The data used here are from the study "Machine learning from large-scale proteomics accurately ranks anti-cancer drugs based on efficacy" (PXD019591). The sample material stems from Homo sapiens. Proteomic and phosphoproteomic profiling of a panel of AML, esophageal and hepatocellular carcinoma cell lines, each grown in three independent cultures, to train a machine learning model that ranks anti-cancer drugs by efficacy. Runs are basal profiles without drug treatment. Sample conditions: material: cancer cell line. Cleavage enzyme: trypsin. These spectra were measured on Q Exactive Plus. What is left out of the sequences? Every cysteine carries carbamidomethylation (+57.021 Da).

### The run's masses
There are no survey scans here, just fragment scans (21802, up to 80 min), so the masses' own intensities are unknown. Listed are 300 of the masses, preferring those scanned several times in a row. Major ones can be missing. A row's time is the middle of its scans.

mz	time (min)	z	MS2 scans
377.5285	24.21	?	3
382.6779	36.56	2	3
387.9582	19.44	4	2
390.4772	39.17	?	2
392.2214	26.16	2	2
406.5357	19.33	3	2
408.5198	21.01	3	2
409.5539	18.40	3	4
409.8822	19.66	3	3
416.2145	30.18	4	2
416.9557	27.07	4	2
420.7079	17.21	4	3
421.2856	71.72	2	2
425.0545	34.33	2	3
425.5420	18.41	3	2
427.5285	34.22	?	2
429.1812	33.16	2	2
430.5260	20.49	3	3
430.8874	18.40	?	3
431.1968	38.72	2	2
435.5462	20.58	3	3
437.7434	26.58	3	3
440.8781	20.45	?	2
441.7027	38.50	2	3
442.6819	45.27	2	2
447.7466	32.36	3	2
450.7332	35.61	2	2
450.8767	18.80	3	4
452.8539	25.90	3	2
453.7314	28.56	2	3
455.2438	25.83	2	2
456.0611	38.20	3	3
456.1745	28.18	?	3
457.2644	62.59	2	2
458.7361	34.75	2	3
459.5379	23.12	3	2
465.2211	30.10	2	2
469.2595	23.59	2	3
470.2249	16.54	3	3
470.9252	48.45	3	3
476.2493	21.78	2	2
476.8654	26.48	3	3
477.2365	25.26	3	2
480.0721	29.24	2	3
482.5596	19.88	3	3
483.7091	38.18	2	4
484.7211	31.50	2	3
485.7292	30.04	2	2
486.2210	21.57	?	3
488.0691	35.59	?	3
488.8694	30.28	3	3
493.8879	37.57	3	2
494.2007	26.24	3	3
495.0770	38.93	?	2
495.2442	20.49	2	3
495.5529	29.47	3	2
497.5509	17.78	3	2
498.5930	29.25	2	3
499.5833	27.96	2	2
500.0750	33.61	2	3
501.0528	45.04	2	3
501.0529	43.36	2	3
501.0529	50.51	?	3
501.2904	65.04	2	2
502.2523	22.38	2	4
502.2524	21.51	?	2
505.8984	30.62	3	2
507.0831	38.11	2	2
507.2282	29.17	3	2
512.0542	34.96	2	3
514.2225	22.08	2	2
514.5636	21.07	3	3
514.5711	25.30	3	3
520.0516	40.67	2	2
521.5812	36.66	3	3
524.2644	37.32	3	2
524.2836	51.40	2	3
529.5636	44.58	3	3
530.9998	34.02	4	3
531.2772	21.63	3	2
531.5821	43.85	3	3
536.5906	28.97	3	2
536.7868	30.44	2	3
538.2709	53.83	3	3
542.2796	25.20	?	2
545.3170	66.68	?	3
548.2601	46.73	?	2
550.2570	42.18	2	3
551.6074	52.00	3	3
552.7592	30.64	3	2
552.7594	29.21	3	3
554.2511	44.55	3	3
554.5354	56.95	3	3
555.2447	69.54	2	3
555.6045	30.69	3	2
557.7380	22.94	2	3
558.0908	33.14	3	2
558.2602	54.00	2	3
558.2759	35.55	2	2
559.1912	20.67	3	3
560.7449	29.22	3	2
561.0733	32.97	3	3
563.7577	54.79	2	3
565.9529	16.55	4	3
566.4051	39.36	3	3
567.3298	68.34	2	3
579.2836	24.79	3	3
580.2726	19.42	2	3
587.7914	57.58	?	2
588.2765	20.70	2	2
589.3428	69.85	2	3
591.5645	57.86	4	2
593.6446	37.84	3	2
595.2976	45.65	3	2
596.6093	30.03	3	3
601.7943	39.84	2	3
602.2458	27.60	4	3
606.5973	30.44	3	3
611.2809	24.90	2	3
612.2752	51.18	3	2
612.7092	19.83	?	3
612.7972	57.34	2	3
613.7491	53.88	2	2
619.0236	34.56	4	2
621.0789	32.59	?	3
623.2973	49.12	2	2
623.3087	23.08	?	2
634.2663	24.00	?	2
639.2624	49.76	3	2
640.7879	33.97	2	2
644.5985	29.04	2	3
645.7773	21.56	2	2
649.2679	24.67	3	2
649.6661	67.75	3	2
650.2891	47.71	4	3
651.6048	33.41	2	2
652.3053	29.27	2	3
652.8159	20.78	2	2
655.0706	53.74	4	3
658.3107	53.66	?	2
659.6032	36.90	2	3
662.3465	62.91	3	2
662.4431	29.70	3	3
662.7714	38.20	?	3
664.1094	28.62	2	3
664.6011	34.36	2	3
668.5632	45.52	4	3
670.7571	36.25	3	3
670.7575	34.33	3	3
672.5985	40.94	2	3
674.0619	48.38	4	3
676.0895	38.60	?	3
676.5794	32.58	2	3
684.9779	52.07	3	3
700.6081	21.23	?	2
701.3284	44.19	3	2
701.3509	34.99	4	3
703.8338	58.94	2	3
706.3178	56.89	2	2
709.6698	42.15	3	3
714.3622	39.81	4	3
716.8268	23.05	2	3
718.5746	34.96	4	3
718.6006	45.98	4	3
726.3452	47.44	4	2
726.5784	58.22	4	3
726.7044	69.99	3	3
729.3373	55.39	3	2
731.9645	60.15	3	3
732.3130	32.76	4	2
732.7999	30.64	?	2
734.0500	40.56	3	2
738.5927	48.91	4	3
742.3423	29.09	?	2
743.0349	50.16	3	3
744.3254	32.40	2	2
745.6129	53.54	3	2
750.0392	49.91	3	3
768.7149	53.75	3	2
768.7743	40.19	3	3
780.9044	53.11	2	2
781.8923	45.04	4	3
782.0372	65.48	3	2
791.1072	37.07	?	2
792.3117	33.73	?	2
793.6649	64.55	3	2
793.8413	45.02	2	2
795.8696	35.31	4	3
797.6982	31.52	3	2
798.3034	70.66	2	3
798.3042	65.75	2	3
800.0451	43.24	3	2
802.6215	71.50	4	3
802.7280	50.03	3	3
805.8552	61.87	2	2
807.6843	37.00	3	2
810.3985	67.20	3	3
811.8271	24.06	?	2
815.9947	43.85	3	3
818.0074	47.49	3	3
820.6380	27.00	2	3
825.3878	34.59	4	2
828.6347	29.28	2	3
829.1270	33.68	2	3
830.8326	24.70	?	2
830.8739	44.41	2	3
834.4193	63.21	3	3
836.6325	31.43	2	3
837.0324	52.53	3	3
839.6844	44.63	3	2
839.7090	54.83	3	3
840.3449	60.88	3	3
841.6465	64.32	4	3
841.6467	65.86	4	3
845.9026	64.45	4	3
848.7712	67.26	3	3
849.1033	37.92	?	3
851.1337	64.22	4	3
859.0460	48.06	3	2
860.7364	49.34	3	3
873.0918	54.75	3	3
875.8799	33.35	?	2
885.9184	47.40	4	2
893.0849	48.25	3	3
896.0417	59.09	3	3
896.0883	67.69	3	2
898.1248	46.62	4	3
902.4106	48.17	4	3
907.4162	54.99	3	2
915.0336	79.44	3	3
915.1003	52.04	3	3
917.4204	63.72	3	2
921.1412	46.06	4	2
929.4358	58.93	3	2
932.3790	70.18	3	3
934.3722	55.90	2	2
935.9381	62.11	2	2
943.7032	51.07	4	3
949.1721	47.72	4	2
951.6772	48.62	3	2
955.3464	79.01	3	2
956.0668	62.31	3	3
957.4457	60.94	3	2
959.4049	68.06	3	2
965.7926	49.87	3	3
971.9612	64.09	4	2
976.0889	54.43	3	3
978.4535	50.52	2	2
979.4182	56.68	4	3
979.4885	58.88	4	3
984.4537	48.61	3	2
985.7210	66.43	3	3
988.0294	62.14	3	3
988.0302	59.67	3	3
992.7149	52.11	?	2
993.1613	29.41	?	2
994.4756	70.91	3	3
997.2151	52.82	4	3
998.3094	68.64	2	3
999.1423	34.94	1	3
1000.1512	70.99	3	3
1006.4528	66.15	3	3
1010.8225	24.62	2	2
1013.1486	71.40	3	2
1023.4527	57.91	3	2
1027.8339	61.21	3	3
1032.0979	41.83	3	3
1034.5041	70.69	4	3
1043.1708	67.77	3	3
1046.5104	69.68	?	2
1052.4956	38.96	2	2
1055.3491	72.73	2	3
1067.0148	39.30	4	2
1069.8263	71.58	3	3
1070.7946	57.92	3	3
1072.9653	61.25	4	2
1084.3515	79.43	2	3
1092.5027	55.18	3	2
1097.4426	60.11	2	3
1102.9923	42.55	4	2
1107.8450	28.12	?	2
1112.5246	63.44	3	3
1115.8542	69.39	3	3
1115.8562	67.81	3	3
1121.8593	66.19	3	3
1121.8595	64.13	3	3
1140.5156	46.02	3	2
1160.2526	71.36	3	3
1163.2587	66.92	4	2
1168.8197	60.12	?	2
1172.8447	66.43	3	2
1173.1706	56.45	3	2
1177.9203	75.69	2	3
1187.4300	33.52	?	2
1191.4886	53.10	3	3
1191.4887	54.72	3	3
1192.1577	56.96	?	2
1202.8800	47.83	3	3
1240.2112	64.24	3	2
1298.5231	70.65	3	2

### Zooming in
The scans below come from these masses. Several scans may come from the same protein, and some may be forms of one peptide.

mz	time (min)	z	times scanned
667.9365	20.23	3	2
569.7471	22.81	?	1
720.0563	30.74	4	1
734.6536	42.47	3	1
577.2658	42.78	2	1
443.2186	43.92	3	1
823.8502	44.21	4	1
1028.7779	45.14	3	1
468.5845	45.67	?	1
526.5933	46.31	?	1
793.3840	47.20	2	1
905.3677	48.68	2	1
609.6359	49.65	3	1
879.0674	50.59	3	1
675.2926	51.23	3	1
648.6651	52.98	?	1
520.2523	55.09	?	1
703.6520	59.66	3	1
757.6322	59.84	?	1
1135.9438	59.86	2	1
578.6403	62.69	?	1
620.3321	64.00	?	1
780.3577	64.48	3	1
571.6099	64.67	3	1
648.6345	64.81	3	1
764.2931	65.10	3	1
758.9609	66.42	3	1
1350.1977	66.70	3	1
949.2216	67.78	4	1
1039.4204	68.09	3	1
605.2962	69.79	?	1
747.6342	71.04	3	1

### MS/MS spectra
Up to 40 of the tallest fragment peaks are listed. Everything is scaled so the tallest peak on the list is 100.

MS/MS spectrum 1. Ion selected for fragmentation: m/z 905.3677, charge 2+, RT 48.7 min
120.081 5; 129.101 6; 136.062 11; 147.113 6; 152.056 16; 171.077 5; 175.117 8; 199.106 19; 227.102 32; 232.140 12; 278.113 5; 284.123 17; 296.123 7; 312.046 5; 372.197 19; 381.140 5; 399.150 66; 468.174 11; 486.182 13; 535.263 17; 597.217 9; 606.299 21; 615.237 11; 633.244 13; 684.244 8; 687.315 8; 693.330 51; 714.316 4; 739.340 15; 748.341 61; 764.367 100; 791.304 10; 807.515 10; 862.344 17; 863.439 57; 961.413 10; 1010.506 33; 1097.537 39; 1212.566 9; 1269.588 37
Potential peptides:
1) ESPEGDSFVASAYAS(ph)GR: 0.99
Protein: Protein naked cuticle homolog 2 (NKD2, Q969F2)
Peak assignments: 120.081 -> imm F, 175.117 -> y_1, 199.106 -> internal PE-CO, 227.102 -> internal PE, 232.140 -> y_2, 284.123 -> internal PEG, 296.123 -> b_3-H2O, 372.197 -> y_4-H3PO4, 399.150 -> internal PEGD, 486.182 -> internal PEGDS, 535.263 -> y_5-H3PO4, 597.217 -> b_6-H2O, 606.299 -> y_6-H3PO4, 615.237 -> b_6, 633.244 -> y_5, 684.244 -> b_7-H2O, 693.330 -> y_7-H3PO4, 748.341 -> y_15-H3PO4++, 764.367 -> y_8-H3PO4, 791.304 -> y_7, 862.344 -> y_8, 863.439 -> y_9-H3PO4, 961.413 -> y_9, 1010.506 -> y_10-H3PO4, 1097.537 -> y_11-H3PO4, 1212.566 -> y_12-H3PO4, 1269.588 -> y_13-H3PO4

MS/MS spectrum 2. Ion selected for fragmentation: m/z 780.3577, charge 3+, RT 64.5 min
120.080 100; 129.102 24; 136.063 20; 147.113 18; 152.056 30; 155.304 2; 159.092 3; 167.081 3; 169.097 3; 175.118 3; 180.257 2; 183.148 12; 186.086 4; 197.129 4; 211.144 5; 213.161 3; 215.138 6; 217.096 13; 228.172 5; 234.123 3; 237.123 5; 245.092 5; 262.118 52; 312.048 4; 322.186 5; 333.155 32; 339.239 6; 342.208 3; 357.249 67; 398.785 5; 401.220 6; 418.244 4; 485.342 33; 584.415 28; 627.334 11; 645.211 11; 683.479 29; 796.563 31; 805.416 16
Potential peptides:
1) FNAIS(ph)S(ph)EDFDQELVVKPIK: 0.90
Protein: Tectonin beta-propeller repeat-containing protein 2 (TECPR2, O15040)
Peak assignments: 120.080 -> imm F, 129.102 -> y_1-H2O, 147.113 -> y_1, 183.148 -> internal PI-CO, 186.086 -> internal NA, 211.144 -> internal PI, 213.161 -> internal LV, 228.172 -> internal VK, 234.123 -> a_2, 245.092 -> b_2-NH3, 262.118 -> b_2, 333.155 -> b_3, 339.239 -> y_3-H2O, 357.249 -> y_3, 398.785 -> y_7++, 485.342 -> y_4, 584.415 -> y_5, 683.479 -> y_6, 796.563 -> y_7

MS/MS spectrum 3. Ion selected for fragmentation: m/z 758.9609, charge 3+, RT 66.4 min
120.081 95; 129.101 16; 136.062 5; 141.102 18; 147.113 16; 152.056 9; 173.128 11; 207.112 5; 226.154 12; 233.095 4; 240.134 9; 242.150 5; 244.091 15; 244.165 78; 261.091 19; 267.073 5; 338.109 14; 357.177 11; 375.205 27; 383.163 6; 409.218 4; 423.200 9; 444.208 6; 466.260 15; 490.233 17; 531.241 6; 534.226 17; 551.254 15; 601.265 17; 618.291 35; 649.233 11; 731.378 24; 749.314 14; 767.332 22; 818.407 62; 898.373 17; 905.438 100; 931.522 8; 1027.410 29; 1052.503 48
Potential peptides:
1) S(ph)VAS(ph)NQSEMEFSSLQDMPK: 0.85
2) S(ph)VASNQS(ph)EMEFSSLQDMPK: 0.15
Protein: Cell cycle and apoptosis regulator protein 2 (CCAR2, Q8N163)
Peak assignments (top candidate): 120.081 -> imm F, 129.101 -> y_1-H2O, 147.113 -> y_1, 226.154 -> y_2-H2O, 233.095 -> internal EM-CO, 240.134 -> b_3-H3PO4, 242.150 -> internal LQ, 244.091 -> internal QD, 244.165 -> y_2, 261.091 -> internal EM, 267.073 -> b_2, 338.109 -> b_3, 357.177 -> internal LQD, 375.205 -> y_3, 444.208 -> internal SLQD, 490.233 -> y_4, 601.265 -> y_5-NH3, 618.291 -> y_5, 649.233 -> b_6-H3PO4, 731.378 -> y_6, 818.407 -> y_7, 905.438 -> y_8, 1052.503 -> y_9

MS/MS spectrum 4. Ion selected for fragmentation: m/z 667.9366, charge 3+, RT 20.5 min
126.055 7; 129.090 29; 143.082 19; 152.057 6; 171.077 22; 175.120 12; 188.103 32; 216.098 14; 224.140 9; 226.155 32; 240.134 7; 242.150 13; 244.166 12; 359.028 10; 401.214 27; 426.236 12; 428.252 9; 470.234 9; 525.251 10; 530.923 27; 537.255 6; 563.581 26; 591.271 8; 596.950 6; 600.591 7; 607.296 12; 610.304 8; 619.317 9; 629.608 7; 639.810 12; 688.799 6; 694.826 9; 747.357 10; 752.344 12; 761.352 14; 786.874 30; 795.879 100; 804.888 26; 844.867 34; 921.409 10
Potential peptides:
1) NTPSQHSHS(ph)IQHS(ph)PER: 0.45
2) NTPSQHS(ph)HSIQHS(ph)PER: 0.40
3) another sequence or form: 0.15
Protein: Bcl-2-associated transcription factor 1 (BCLAF1, Q9NYF8)
Peak assignments (top candidate): 175.120 -> y_1, 188.103 -> a_2, 216.098 -> b_2, 401.214 -> y_3, 470.234 -> y_4-H3PO4, 607.296 -> y_5-H3PO4, 688.799 -> y_11-H3PO4++, 752.344 -> b_7, 844.867 -> y_14-H3PO4++

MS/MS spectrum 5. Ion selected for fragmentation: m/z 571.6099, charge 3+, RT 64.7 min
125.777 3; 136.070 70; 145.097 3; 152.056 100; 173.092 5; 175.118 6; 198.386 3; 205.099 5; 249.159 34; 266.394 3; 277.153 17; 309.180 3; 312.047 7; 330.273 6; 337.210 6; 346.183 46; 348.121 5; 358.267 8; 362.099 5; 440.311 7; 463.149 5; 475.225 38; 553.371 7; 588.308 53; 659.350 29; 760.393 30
Potential peptides:
1) YLTMDDLTTALEGNR: 0.99
Protein: Branched-chain-amino-acid aminotransferase, cytosolic (BCAT1, P54687)
Peak assignments: 145.097 -> internal TA-CO, 173.092 -> internal TA, 175.118 -> y_1, 249.159 -> a_2, 277.153 -> b_2, 346.183 -> y_3, 348.121 -> internal TMD, 362.099 -> internal MDD, 463.149 -> internal TMDD, 475.225 -> y_4, 588.308 -> y_5, 659.350 -> y_6, 760.393 -> y_7

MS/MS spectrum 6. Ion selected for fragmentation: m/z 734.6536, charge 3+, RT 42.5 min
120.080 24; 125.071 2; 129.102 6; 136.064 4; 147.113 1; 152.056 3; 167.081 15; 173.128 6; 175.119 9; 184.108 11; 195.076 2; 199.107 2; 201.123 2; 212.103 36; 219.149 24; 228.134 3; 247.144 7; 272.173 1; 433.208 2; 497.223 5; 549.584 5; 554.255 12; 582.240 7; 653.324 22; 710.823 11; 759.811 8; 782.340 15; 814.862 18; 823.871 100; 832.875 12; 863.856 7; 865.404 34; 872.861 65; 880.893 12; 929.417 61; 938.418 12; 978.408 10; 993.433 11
Potential peptides:
1) VFPNPESERNS(ph)PDVSYER: 0.75
2) VFPNPES(ph)ERNSPDVSYER: 0.15
Protein: Zinc finger protein ZFPM2 (ZFPM2, Q8WW38)
Peak assignments (top candidate): 120.080 -> imm F, 175.119 -> y_1, 184.108 -> internal PN-CO, 212.103 -> internal PN, 219.149 -> a_2, 247.144 -> b_2, 433.208 -> y_7++, 554.255 -> y_4, 653.324 -> y_5, 710.823 -> y_12-H3PO4++, 759.811 -> y_12++, 823.871 -> y_14-H3PO4++, 863.856 -> y_14-H2O++, 865.404 -> y_7, 872.861 -> y_14++, 880.893 -> y_15-H3PO4++, 929.417 -> y_16-H3PO4++, 978.408 -> y_16++

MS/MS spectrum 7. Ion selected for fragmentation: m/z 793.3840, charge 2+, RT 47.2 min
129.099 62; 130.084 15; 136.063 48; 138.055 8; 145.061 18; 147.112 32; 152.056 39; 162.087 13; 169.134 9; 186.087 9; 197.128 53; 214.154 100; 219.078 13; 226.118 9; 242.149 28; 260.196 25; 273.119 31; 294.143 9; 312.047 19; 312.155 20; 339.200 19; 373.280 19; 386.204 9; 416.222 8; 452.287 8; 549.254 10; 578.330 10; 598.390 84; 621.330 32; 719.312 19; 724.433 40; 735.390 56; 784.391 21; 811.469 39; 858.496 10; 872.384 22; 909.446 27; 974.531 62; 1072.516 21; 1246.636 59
Potential peptides:
1) QISGQYSGS(ph)PQLLK: 0.98
Protein: Dedicator of cytokinesis protein 7 (DOCK7, Q96N67)
Peak assignments: 130.084 -> y_1-NH3, 145.061 -> internal SG, 147.112 -> y_1, 186.087 -> internal GQ, 214.154 -> a_2, 226.118 -> internal PQ, 242.149 -> b_2, 260.196 -> y_2, 273.119 -> internal SGQ, 312.155 -> b_3-NH3, 339.200 -> internal PQL, 373.280 -> y_3, 386.204 -> b_4, 452.287 -> internal PQLL, 598.390 -> y_5, 724.433 -> y_7-H3PO4, 811.469 -> y_8-H3PO4, 909.446 -> y_8, 974.531 -> y_9-H3PO4, 1072.516 -> y_9, 1246.636 -> y_12-H3PO4

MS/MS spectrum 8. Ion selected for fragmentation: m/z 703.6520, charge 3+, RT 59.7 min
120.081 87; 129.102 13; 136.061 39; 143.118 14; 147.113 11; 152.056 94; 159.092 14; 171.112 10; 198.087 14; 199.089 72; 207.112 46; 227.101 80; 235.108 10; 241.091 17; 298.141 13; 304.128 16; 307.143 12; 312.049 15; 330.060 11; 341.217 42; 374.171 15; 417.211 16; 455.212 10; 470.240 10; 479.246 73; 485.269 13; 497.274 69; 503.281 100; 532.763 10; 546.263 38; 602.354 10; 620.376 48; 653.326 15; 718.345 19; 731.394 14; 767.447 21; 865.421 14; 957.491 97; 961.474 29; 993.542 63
Potential peptides:
1) SFS(ph)LSSNFTTPEEVPTGTK: 0.30
2) SFSLSSNFTT(ph)PEEVPTGTK: 0.25
3) SFSLSSNFT(ph)TPEEVPTGTK: 0.10
4) SFSLSS(ph)NFTTPEEVPTGTK: 0.10
5) another sequence or form: 0.25
Protein: Zinc finger protein with KRAB and SCAN domains 1 (ZKSCAN1, P17029), if the peptide is right
Peak assignments (top candidate): 120.081 -> imm F, 129.102 -> y_1-H2O, 147.113 -> y_1, 207.112 -> a_2, 235.108 -> b_2, 304.128 -> b_3-H3PO4, 417.211 -> b_4-H3PO4, 455.212 -> internal PEEV, 470.240 -> y_9-H2O++, 479.246 -> y_9++, 485.269 -> y_5-H2O, 503.281 -> y_5, 602.354 -> y_6, 731.394 -> y_7, 957.491 -> y_9

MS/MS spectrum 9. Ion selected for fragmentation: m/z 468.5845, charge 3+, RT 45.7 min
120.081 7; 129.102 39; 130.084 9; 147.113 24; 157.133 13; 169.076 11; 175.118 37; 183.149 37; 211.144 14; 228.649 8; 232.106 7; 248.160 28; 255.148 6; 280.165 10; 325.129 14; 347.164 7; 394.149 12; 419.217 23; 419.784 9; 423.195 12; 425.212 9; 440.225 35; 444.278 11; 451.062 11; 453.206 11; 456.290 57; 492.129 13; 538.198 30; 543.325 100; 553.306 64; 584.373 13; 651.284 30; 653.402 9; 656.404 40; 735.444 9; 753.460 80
Potential peptides:
1) KS(ph)AGNIPLSPLAR: 0.99
Protein: Microtubule-associated serine/threonine-protein kinase 4 (MAST4, O15021)
Peak assignments: 175.118 -> y_1, 183.149 -> internal IP-CO, 211.144 -> internal IP, 228.649 -> y_4++, 440.225 -> b_5-H3PO4, 456.290 -> y_4, 538.198 -> b_5, 543.325 -> y_5, 553.306 -> b_6-H3PO4, 651.284 -> b_6, 656.404 -> y_6, 735.444 -> y_7-H2O, 753.460 -> y_7

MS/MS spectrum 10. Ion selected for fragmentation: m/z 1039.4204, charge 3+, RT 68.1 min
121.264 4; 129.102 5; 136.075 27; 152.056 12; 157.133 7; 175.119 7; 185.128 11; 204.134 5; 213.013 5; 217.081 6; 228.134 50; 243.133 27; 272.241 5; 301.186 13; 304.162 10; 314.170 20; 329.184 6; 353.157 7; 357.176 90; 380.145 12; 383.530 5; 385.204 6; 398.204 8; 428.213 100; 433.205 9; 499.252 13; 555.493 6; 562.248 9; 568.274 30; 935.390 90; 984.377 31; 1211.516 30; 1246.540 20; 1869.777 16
Potential peptides: none found

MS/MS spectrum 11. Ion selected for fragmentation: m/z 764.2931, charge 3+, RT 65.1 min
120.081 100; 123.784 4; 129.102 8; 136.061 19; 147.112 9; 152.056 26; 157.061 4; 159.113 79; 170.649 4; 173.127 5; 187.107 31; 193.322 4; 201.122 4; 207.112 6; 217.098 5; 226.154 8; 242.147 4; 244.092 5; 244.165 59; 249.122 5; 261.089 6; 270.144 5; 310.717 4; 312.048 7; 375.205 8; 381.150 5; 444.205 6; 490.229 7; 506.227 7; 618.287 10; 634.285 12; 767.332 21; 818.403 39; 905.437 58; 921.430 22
Relative to scan 3, this peptide measures about 16.00 Da heavier. Recurring here: that scan's y_1, y_2, y_3, y_4, y_5, y_7 and y_8.
Potential peptides:
1) SVAS(ph)NQS(ph)EM(ox)EFSSLQDMPK: 0.80
2) another sequence or form: 0.20
Protein: Cell cycle and apoptosis regulator protein 2 (CCAR2, Q8N163), if the peptide is right
Peak assignments: 120.081 -> imm F, 129.102 -> y_1-H2O, 147.112 -> y_1, 159.113 -> a_2, 173.127 -> internal SL-CO, 187.107 -> b_2, 201.122 -> internal SL, 226.154 -> y_2-H2O, 242.147 -> internal LQ, 244.092 -> internal QD, 244.165 -> y_2, 375.205 -> y_3, 444.205 -> internal SLQD, 490.229 -> y_4, 618.287 -> y_5, 818.403 -> y_7, 905.437 -> y_8

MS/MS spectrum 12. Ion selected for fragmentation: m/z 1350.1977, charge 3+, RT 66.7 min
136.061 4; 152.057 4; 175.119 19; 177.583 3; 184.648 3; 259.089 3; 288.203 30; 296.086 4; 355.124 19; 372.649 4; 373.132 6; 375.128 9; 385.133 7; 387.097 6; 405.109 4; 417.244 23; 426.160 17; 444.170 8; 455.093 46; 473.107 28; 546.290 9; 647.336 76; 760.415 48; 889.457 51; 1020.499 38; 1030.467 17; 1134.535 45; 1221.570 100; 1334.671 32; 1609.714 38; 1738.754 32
Potential peptides:
1) EDQALSKEEEMET(ph)ES(ph)DAEVECDLSNMEITEELR: 0.70
2) EDQALS(ph)KEEEMETES(ph)DAEVECDLSNMEITEELR: 0.15
3) EDQALS(ph)KEEEMET(ph)ESDAEVECDLSNMEITEELR: 0.10
Protein: Gem-associated protein 8 (GEMIN8, Q9NWZ8)
Peak assignments (top candidate): 175.119 -> y_1, 288.203 -> y_2, 355.124 -> b_3-H2O, 373.132 -> b_3, 387.097 -> internal ECD-H2O, 405.109 -> internal ECD, 417.244 -> y_3, 426.160 -> b_4-H2O, 444.170 -> b_4, 546.290 -> y_4, 647.336 -> y_5, 760.415 -> y_6, 889.457 -> y_7, 1020.499 -> y_8, 1030.467 -> b_9, 1134.535 -> y_9, 1221.570 -> y_10, 1334.671 -> y_11, 1609.714 -> y_13, 1738.754 -> y_14

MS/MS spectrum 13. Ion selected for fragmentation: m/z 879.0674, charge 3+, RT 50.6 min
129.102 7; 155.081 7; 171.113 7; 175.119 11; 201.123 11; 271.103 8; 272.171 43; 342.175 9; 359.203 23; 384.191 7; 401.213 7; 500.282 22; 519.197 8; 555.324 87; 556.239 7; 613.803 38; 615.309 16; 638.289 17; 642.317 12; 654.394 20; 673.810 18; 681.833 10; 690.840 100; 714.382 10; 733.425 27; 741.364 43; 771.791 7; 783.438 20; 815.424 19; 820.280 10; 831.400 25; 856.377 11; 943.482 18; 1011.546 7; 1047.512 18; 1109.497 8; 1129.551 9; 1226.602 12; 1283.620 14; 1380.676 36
Potential peptides:
1) S(ph)NSIDGSNVTVTPGPGEQTVDVEPR: 0.35
2) SNS(ph)IDGSNVTVTPGPGEQTVDVEPR: 0.35
3) SNSIDGS(ph)NVTVTPGPGEQTVDVEPR: 0.25
Protein: Transcriptional-regulating factor 1 (TRERF1, Q96PN7)
Peak assignments (top candidate): 155.081 -> internal PG, 175.119 -> y_1, 201.123 -> internal SI, 271.103 -> b_3-H3PO4, 272.171 -> y_2, 384.191 -> b_4-H3PO4, 401.213 -> y_3, 500.282 -> y_4, 556.239 -> b_6-H3PO4, 613.803 -> y_11++, 615.309 -> y_5, 642.317 -> y_12++, 681.833 -> y_13-H2O++, 690.840 -> y_13++, 714.382 -> y_6, 741.364 -> y_14++, 815.424 -> y_7, 856.377 -> b_9-H3PO4, 943.482 -> y_8, 1129.551 -> y_10, 1226.602 -> y_11, 1283.620 -> y_12, 1380.676 -> y_13

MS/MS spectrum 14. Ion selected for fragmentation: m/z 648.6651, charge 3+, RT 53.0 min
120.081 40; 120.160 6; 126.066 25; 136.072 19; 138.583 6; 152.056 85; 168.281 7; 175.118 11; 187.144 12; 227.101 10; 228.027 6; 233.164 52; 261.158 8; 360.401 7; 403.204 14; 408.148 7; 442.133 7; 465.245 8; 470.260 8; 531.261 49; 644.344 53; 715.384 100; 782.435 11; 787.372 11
Potential peptides:
1) FIADGGPEVETIALQNNR: 0.90
Protein: SURP and G-patch domain-containing protein 1 (SUGP1, Q8IWZ8)
Peak assignments: 120.081 -> imm F, 175.118 -> y_1, 227.101 -> internal PE, 233.164 -> a_2, 261.158 -> b_2, 403.204 -> y_3, 531.261 -> y_4, 644.344 -> y_5, 715.384 -> y_6, 787.372 -> b_8

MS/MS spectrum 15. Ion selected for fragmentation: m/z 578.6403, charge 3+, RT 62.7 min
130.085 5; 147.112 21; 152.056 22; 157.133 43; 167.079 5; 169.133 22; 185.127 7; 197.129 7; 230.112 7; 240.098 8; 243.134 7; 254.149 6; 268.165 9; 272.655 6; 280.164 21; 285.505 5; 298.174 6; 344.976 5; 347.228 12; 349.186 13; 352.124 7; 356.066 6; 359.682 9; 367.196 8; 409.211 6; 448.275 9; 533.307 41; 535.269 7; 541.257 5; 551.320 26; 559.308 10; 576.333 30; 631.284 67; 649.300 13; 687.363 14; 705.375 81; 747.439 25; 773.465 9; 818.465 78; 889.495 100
Potential peptides:
1) ALS(ph)PLSPVAIEQTSLK: 0.90
2) ALSPLS(ph)PVAIEQTSLK: 0.05
Protein: Zinc finger protein 521 (ZNF521, Q96K83)
Peak assignments (top candidate): 130.085 -> y_1-NH3, 147.112 -> y_1, 157.133 -> a_2, 169.133 -> internal PV-CO, 185.127 -> b_2, 197.129 -> internal PV, 230.112 -> internal QT, 243.134 -> internal IE, 254.149 -> b_3-H3PO4, 268.165 -> internal PVA, 280.164 -> internal PLS-H2O, 298.174 -> internal PLS, 347.228 -> y_3, 352.124 -> b_3, 448.275 -> y_4, 551.320 -> b_6-H3PO4, 559.308 -> y_5-NH3, 576.333 -> y_5, 631.284 -> b_6-H2O, 649.300 -> b_6, 687.363 -> y_6-H2O, 705.375 -> y_6, 747.439 -> b_8-H3PO4, 818.465 -> y_7, 889.495 -> y_8

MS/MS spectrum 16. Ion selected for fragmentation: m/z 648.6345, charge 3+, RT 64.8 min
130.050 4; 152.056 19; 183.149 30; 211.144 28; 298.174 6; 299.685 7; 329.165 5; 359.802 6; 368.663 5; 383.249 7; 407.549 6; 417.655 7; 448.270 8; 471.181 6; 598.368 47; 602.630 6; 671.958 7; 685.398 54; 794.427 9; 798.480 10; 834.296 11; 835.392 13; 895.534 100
Potential peptides:
1) S(ph)DSQAS(ph)LTVPLSPQVVR: 0.30
2) SDS(ph)QAS(ph)LTVPLSPQVVR: 0.20
3) S(ph)DSQASLT(ph)VPLSPQVVR: 0.15
4) SDS(ph)QASLT(ph)VPLSPQVVR: 0.10
5) another sequence or form: 0.25
Protein: Guanine nucleotide exchange protein SMCR8 (SMCR8, Q8TEV9), if the peptide is right
Peak assignments (top candidate): 183.149 -> internal PL-CO, 211.144 -> internal PL, 298.174 -> internal TVP, 299.685 -> y_5++, 448.270 -> y_8++, 471.181 -> b_5-H3PO4, 598.368 -> y_5, 685.398 -> y_6, 798.480 -> y_7, 895.534 -> y_8

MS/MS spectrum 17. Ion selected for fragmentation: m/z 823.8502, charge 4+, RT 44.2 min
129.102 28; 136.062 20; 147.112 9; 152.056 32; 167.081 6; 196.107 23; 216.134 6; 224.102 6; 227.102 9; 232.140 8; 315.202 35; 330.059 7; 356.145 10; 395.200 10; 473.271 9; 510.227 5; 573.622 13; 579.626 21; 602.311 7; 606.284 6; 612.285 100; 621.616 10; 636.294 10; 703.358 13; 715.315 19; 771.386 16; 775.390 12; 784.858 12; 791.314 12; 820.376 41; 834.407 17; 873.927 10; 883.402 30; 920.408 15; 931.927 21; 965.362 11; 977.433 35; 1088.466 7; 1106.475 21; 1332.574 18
Potential peptides:
1) KSS(ph)FNVSDVARPEAAGS(ph)PPEEGGCTEGTPAK: 0.45
2) KSSFNVS(ph)DVARPEAAGS(ph)PPEEGGCTEGTPAK: 0.35
3) KS(ph)SFNVSDVARPEAAGS(ph)PPEEGGCTEGTPAK: 0.05
Protein: Rho GTPase-activating protein 45 (ARHGAP45, Q92619)
Peak assignments (top candidate): 129.102 -> y_1-H2O, 147.112 -> y_1, 216.134 -> b_2, 227.102 -> internal PE, 315.202 -> y_3, 356.145 -> internal PEE, 473.271 -> y_5, 602.311 -> y_6, 636.294 -> b_11++, 703.358 -> y_7, 715.315 -> y_14++, 771.386 -> b_15-H3PO4++, 784.858 -> b_14++, 820.376 -> b_15++, 883.402 -> b_17-H3PO4++, 920.408 -> y_9, 931.927 -> b_18-H3PO4++, 977.433 -> y_10, 1088.466 -> y_11-H2O, 1106.475 -> y_11, 1332.574 -> y_13

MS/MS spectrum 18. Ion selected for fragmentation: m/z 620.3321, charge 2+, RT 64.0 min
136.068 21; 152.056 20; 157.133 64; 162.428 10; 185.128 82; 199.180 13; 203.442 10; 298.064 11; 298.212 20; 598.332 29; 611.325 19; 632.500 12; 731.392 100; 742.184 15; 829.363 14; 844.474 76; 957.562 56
Potential peptides:
1) ALLLSSVLS(ph)EK: 0.40
2) ALLLSS(ph)VLSEK: 0.20
3) ALLLS(ph)SVLSEK: 0.20
4) another sequence or form: 0.20
Protein: Zinc finger E-box-binding homeobox 2 (ZEB2, O60315), if the peptide is right
Peak assignments (top candidate): 157.133 -> a_2, 185.128 -> b_2, 298.212 -> b_3, 611.325 -> prec-H2O++, 731.392 -> y_7-H3PO4, 829.363 -> y_7, 844.474 -> y_8-H3PO4, 957.562 -> y_9-H3PO4

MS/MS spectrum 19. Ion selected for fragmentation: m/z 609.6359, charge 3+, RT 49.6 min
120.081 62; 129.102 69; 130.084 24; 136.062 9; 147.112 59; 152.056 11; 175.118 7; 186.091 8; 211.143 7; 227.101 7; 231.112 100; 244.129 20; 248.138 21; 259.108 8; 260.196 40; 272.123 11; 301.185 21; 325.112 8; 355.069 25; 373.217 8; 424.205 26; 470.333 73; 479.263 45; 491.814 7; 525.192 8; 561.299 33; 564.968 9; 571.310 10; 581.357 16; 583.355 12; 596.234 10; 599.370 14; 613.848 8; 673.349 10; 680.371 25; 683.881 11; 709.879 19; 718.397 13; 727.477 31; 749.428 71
Potential peptides:
1) QFSS(ph)ADEAALKEPIIK: 0.80
2) QFS(ph)SADEAALKEPIIK: 0.20
Protein: Methylcrotonoyl-CoA carboxylase beta chain, mitochondrial (MCCC2, Q9HCC0)
Peak assignments (top candidate): 120.081 -> imm F, 129.102 -> y_1-H2O, 130.084 -> y_1-NH3, 147.112 -> y_1, 248.138 -> a_2, 259.108 -> b_2-NH3, 260.196 -> y_2, 272.123 -> internal EAA, 470.333 -> y_4, 491.814 -> y_9++, 581.357 -> y_5-H2O, 599.370 -> y_5, 613.848 -> y_11++, 683.881 -> y_13-H3PO4++, 727.477 -> y_6

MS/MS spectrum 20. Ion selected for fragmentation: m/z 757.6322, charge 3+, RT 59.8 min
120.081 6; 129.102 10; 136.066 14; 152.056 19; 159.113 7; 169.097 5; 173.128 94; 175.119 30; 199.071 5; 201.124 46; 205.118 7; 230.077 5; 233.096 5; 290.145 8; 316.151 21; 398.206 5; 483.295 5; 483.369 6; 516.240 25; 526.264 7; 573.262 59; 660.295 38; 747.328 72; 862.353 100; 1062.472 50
Potential peptides:
1) TVS(ph)QQS(ph)FDGVSLDSSGPEDR: 0.90
Protein: Bridge-like lipid transfer protein family member 3A (BLTP3A, Q6BDS2)
Peak assignments: 120.081 -> imm F, 173.128 -> a_2, 175.119 -> y_1, 201.124 -> b_2, 290.145 -> y_2, 316.151 -> internal SLD, 398.206 -> b_4-H3PO4, 516.240 -> y_4, 526.264 -> b_5-H3PO4, 573.262 -> y_5, 660.295 -> y_6, 747.328 -> y_7, 862.353 -> y_8, 1062.472 -> y_10

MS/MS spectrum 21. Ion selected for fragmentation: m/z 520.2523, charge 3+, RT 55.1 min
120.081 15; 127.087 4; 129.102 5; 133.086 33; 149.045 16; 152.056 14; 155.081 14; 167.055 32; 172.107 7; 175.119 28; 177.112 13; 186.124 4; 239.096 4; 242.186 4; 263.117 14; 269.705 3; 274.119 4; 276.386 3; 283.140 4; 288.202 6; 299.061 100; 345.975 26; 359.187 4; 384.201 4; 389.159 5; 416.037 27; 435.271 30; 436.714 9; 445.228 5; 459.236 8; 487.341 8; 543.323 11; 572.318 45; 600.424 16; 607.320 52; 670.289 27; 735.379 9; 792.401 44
Potential peptides:
1) KGS(ph)FGLPGQGDFLR: 0.99
Protein: Membrane-associated phosphatidylinositol transfer protein 2 (PITPNM2, Q9BZ72)
Peak assignments: 120.081 -> imm F, 127.087 -> internal PG-CO, 155.081 -> internal PG, 175.119 -> y_1, 186.124 -> b_2, 283.140 -> internal PGQ, 288.202 -> y_2, 359.187 -> y_6-H2O++, 435.271 -> y_3, 436.714 -> y_8-NH3++, 445.228 -> y_8++, 459.236 -> b_5-H3PO4, 572.318 -> b_6-H3PO4, 607.320 -> y_5, 670.289 -> b_6, 735.379 -> y_6, 792.401 -> y_7

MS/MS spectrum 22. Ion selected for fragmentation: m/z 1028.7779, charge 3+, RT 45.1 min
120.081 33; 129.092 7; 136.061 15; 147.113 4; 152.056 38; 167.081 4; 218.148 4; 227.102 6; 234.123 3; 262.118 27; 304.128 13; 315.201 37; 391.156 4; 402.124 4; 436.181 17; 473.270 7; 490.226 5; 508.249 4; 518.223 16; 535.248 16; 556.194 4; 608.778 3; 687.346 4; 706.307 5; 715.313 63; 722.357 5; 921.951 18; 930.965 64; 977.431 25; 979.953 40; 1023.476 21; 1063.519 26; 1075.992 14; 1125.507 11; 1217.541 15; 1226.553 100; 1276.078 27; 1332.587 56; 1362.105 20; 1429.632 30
Potential peptides:
1) SSFNVSDVARPEAAGS(ph)PPEEGGCTEGTPAK: 0.90
Protein: Rho GTPase-activating protein 45 (ARHGAP45, Q92619)
Peak assignments: 120.081 -> imm F, 147.113 -> y_1, 218.148 -> y_2, 227.102 -> internal PE, 234.123 -> internal FN-CO, 262.118 -> internal FN, 304.128 -> b_3-H2O, 315.201 -> y_3, 436.181 -> b_4, 473.270 -> y_5, 518.223 -> b_5-NH3, 535.248 -> b_5, 706.307 -> y_14-H2O++, 715.313 -> y_14++, 977.431 -> y_10, 1063.519 -> b_10, 1075.992 -> y_22-H3PO4++, 1226.553 -> y_25-H3PO4++, 1276.078 -> y_26-H3PO4++, 1429.632 -> y_14

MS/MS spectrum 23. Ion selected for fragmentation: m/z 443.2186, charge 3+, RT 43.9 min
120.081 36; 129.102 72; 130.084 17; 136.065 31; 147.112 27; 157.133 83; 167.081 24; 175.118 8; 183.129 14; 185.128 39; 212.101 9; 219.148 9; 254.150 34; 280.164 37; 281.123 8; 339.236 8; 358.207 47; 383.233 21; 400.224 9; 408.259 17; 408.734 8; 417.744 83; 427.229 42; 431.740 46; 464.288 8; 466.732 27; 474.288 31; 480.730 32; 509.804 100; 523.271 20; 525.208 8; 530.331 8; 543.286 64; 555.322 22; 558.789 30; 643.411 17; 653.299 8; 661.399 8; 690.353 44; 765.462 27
Potential peptides:
1) IAIS(ph)PLKS(ph)PNK: 0.99
Protein: Protein lin-54 homolog (LIN54, Q6MZP7)
Peak assignments: 129.102 -> y_1-H2O, 130.084 -> y_1-NH3, 147.112 -> y_1, 157.133 -> a_2, 185.128 -> b_2, 339.236 -> internal PLK, 358.207 -> y_3, 383.233 -> y_7-H3PO4++, 427.229 -> y_4-H3PO4, 464.288 -> b_5-H3PO4, 466.732 -> y_8-H3PO4++, 523.271 -> y_9-H3PO4++, 525.208 -> y_4, 555.322 -> y_5-H3PO4, 558.789 -> y_10-H3PO4++, 653.299 -> y_5, 765.462 -> y_7-H3PO4

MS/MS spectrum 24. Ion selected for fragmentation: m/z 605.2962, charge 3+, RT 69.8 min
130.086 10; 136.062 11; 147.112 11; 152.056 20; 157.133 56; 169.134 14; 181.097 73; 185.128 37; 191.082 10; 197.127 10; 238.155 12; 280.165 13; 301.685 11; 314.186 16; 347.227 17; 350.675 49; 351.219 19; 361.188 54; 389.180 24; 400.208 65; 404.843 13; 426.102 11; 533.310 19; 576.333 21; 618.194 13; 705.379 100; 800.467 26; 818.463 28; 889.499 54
Against scan 15, the neutral mass is about 79.97 Da heavier. Shared peaks include that scan's b_2, y_1, y_3, y_5, y_6, y_7 and y_8.
Potential peptides:
1) ALS(ph)PLS(ph)PVAIEQTSLK: 0.90
Protein: Zinc finger protein 521 (ZNF521, Q96K83)
Peak assignments: 130.086 -> y_1-NH3, 147.112 -> y_1, 157.133 -> a_2, 169.134 -> internal PV-CO, 185.128 -> b_2, 197.127 -> internal PV, 347.227 -> y_3, 576.333 -> y_5, 705.379 -> y_6, 818.463 -> y_7, 889.499 -> y_8

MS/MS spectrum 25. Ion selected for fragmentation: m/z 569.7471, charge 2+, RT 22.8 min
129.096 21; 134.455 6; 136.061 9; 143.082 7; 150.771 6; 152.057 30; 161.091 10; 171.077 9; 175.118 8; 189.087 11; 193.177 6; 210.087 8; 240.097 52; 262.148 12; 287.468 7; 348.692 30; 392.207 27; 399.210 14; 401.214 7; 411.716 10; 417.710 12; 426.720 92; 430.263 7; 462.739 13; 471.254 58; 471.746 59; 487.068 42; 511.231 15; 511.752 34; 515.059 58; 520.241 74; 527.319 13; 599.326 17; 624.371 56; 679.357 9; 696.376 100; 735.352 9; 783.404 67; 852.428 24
Potential peptides:
1) STS(ph)SPSLHSR: 0.98
Protein: Anaphase-promoting complex subunit 1 (ANAPC1, Q9H1A4)
Peak assignments: 161.091 -> a_2, 171.077 -> b_2-H2O, 175.118 -> y_1, 189.087 -> b_2, 262.148 -> y_2, 348.692 -> y_6++, 392.207 -> y_7++, 399.210 -> y_3, 426.720 -> y_8-H3PO4++, 599.326 -> y_5, 679.357 -> y_6-NH3, 696.376 -> y_6, 783.404 -> y_7, 852.428 -> y_8-H3PO4

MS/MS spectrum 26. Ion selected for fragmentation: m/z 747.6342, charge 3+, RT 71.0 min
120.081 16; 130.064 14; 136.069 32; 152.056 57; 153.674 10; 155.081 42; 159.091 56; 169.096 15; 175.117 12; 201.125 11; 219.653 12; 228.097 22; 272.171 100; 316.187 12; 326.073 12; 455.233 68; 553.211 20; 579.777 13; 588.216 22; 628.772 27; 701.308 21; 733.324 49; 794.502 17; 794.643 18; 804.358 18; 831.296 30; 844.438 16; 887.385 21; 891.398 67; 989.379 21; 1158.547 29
Potential peptides:
1) S(ph)SATSGDIWPGLSAYDNS(ph)PR: 0.55
2) SS(ph)ATSGDIWPGLSAYDNS(ph)PR: 0.35
3) SSATS(ph)GDIWPGLSAYDNS(ph)PR: 0.10
Protein: Bcl-2-associated transcription factor 1 (BCLAF1, Q9NYF8)
Peak assignments (top candidate): 155.081 -> internal PG, 159.091 -> imm W, 175.117 -> y_1, 201.125 -> internal LS, 228.097 -> b_3-H3PO4, 272.171 -> y_2, 326.073 -> b_3, 455.233 -> y_4-H3PO4, 553.211 -> y_4, 579.777 -> y_11-H3PO4++, 588.216 -> b_7-H3PO4, 628.772 -> y_11++, 701.308 -> b_8-H3PO4, 733.324 -> y_6-H3PO4, 804.358 -> y_7-H3PO4, 831.296 -> y_6, 887.385 -> b_9-H3PO4, 891.398 -> y_8-H3PO4, 989.379 -> y_8, 1158.547 -> y_11-H3PO4

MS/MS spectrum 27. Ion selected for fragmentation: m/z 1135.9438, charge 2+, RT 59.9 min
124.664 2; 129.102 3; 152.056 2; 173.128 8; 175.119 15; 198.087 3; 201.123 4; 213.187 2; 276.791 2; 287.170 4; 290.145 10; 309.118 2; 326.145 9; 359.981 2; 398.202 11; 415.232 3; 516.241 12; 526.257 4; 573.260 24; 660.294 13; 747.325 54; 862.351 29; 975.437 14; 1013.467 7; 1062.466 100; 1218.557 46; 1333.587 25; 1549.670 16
Same neutral mass as scan 20, in a different charge state and at about the same time. Recurring here: that scan's y_1, y_2, y_4, y_5, y_6, y_7, y_8 and y_10.
Potential peptides:
1) TVS(ph)QQS(ph)FDGVSLDSSGPEDR: 0.95
Protein: Bridge-like lipid transfer protein family member 3A (BLTP3A, Q6BDS2)
Peak assignments: 173.128 -> a_2, 175.119 -> y_1, 201.123 -> b_2, 290.145 -> y_2, 398.202 -> b_4-H3PO4, 516.241 -> y_4, 526.257 -> b_5-H3PO4, 573.260 -> y_5, 660.294 -> y_6, 747.325 -> y_7, 862.351 -> y_8, 975.437 -> y_9, 1062.466 -> y_10, 1218.557 -> y_12, 1333.587 -> y_13, 1549.670 -> y_15-H3PO4

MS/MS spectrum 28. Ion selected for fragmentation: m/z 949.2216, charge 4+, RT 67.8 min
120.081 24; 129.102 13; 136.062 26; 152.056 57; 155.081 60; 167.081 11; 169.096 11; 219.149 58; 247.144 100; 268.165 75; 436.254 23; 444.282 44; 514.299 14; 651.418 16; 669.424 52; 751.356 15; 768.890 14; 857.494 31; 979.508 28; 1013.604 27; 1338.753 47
Potential peptides: no peptide assigned

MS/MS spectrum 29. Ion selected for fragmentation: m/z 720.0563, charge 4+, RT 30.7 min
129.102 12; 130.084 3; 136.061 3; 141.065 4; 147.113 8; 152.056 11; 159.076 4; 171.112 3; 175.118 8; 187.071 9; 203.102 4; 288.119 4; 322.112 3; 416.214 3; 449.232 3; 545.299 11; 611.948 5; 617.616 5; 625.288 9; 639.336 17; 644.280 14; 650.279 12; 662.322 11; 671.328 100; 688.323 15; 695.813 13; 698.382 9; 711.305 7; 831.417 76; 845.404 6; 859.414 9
Potential peptides:
1) ADTEGKS(ph)PSHSSSNRPFT(ph)PPTSTGGSK: 0.15
2) ADTEGKS(ph)PSHSSS(ph)NRPFTPPTSTGGSK: 0.05
3) ADTEGKS(ph)PSHSS(ph)SNRPFTPPTSTGGSK: 0.05
4) ADTEGKS(ph)PSHS(ph)SSNRPFTPPTSTGGSK: 0.05
5) another sequence or form: 0.70
Protein: Mediator of RNA polymerase II transcription subunit 1 (MED1, Q15648), if the peptide is right
Peak assignments (top candidate): 129.102 -> y_1-H2O, 130.084 -> y_1-NH3, 147.113 -> y_1, 159.076 -> a_2, 187.071 -> b_2, 288.119 -> b_3, 416.214 -> y_9++, 449.232 -> y_5, 831.417 -> y_9

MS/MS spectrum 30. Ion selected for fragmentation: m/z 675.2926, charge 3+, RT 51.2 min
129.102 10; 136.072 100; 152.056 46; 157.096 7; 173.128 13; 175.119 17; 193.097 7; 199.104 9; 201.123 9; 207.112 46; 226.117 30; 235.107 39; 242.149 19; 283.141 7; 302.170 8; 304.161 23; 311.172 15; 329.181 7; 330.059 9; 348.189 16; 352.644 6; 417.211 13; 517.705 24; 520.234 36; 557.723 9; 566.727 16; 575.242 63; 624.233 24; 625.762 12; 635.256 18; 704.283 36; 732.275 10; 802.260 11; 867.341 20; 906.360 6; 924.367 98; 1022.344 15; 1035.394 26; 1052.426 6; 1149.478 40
Potential peptides:
1) AYLQSITPQGYS(ph)DSEER: 0.99
Protein: Zinc finger E-box-binding homeobox 2 (ZEB2, O60315)
Peak assignments: 173.128 -> internal SI-CO, 175.119 -> y_1, 201.123 -> internal SI, 207.112 -> a_2, 226.117 -> internal PQ, 235.107 -> b_2, 242.149 -> internal LQ, 283.141 -> internal PQG, 302.170 -> internal SIT, 304.161 -> y_2, 311.172 -> internal LQS-H2O, 329.181 -> internal LQS, 348.189 -> b_3, 352.644 -> y_6-H3PO4++, 520.234 -> y_4, 575.242 -> y_10-H3PO4++, 624.233 -> y_10++, 625.762 -> y_11-H3PO4++, 635.256 -> y_5, 704.283 -> y_6-H3PO4, 802.260 -> y_6, 867.341 -> y_7-H3PO4, 924.367 -> y_8-H3PO4, 1022.344 -> y_8, 1052.426 -> y_9-H3PO4, 1149.478 -> y_10-H3PO4

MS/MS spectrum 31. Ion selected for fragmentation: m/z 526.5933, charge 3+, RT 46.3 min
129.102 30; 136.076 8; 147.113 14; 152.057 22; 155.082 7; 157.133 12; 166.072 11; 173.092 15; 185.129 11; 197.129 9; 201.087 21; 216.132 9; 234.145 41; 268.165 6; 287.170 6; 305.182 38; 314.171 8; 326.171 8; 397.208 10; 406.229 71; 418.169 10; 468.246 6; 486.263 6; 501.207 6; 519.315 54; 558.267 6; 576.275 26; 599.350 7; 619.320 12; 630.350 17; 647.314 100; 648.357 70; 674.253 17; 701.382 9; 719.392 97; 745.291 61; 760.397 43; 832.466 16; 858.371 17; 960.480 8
Potential peptides:
1) ALEADFLTNMHTSK: 0.55
2) another sequence or form: 0.45
Protein: Neurotensin/neuromedin N (NTS, P30990), if the peptide is right
Peak assignments: 129.102 -> y_1-H2O, 147.113 -> y_1, 157.133 -> a_2, 185.129 -> b_2, 216.132 -> y_2-H2O, 234.145 -> y_2, 314.171 -> b_3, 760.397 -> b_7

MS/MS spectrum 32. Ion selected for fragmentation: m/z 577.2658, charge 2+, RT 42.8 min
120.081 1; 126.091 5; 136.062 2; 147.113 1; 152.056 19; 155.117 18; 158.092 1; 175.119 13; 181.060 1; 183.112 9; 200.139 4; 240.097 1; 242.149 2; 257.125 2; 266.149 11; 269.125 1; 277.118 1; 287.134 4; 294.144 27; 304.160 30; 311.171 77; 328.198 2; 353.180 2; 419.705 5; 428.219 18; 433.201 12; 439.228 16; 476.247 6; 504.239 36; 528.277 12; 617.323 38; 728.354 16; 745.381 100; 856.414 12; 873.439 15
Potential peptides:
1) S(ph)LQQLAEER: 0.99
Protein: Spectrin alpha chain, non-erythrocytic 1 (SPTAN1, Q13813)
Peak assignments: 158.092 -> y_1-NH3, 175.119 -> y_1, 183.112 -> b_2-H3PO4, 242.149 -> internal LQ, 257.125 -> internal QQ, 287.134 -> y_2-NH3, 304.160 -> y_2, 311.171 -> b_3-H3PO4, 428.219 -> y_7-H2O++, 433.201 -> y_3, 439.228 -> b_4-H3PO4, 504.239 -> y_4, 528.277 -> prec-H3PO4++, 617.323 -> y_5, 728.354 -> y_6-NH3, 745.381 -> y_6, 856.414 -> y_7-NH3, 873.439 -> y_7

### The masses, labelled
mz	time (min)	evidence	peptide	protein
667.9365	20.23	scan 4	NTPSQHSHS(ph)IQHS(ph)PER (site uncertain)	BCLAF1
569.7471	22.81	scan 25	STS(ph)SPSLHSR	ANAPC1
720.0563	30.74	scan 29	ADTEGKS(ph)PSHSSSNRPFT(ph)PPTSTGGSK (only a guess)	MED1, if the peptide is right
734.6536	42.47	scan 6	VFPNPESERNS(ph)PDVSYER (site uncertain)	ZFPM2
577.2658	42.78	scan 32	S(ph)LQQLAEER	SPTAN1
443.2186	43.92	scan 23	IAIS(ph)PLKS(ph)PNK	LIN54
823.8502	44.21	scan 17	KSS(ph)FNVSDVARPEAAGS(ph)PPEEGGCTEGTPAK (site uncertain)	ARHGAP45
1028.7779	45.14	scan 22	SSFNVSDVARPEAAGS(ph)PPEEGGCTEGTPAK	ARHGAP45
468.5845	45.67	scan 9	KS(ph)AGNIPLSPLAR	MAST4
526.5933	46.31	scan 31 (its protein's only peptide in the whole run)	ALEADFLTNMHTSK (uncertain)	NTS, if the peptide is right (rests on one peptide)
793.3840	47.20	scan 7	QISGQYSGS(ph)PQLLK	DOCK7
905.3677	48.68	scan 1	ESPEGDSFVASAYAS(ph)GR	NKD2
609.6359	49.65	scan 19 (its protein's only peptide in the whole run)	QFSS(ph)ADEAALKEPIIK (site uncertain)	MCCC2 (rests on one peptide)
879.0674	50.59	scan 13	S(ph)NSIDGSNVTVTPGPGEQTVDVEPR (site uncertain)	TRERF1
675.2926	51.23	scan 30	AYLQSITPQGYS(ph)DSEER	ZEB2
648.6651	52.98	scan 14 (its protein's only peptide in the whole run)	FIADGGPEVETIALQNNR	SUGP1 (rests on one peptide)
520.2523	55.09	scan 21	KGS(ph)FGLPGQGDFLR	PITPNM2
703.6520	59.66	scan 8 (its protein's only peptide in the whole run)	SFS(ph)LSSNFTTPEEVPTGTK (only a guess)	ZKSCAN1, if the peptide is right (rests on one peptide)
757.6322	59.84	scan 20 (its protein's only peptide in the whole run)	TVS(ph)QQS(ph)FDGVSLDSSGPEDR	BLTP3A (rests on one peptide)
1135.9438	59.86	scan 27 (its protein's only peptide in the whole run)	TVS(ph)QQS(ph)FDGVSLDSSGPEDR	BLTP3A (rests on one peptide)
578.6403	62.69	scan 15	ALS(ph)PLSPVAIEQTSLK (site uncertain)	ZNF521
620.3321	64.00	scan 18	ALLLSSVLS(ph)EK (only a guess)	ZEB2, if the peptide is right
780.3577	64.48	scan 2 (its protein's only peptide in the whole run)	FNAIS(ph)S(ph)EDFDQELVVKPIK	TECPR2 (rests on one peptide)
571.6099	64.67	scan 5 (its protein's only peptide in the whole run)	YLTMDDLTTALEGNR	BCAT1 (rests on one peptide)
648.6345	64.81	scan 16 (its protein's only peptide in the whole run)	S(ph)DSQAS(ph)LTVPLSPQVVR (only a guess)	SMCR8, if the peptide is right (rests on one peptide)
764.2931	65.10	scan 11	SVAS(ph)NQS(ph)EM(ox)EFSSLQDMPK (uncertain)	CCAR2, if the peptide is right
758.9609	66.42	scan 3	S(ph)VAS(ph)NQSEMEFSSLQDMPK (site uncertain)	CCAR2
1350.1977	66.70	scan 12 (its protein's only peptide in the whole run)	EDQALSKEEEMET(ph)ES(ph)DAEVECDLSNMEITEELR (site uncertain)	GEMIN8 (rests on one peptide)
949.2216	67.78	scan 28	no label	-
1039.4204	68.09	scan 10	no label	-
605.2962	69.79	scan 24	ALS(ph)PLS(ph)PVAIEQTSLK	ZNF521
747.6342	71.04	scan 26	S(ph)SATSGDIWPGLSAYDNS(ph)PR (site uncertain)	BCLAF1

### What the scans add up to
- Scans 4 and 26: 2 peptides of Bcl-2-associated transcription factor 1 (BCLAF1, Q9NYF8). These scans cover residues 205-224 and 256-271 of its 920 residues.
- Scans 17 and 22: 2 peptides of Rho GTPase-activating protein 45 (ARHGAP45, Q92619). These scans cover residues 576-606 of its 1136 residues.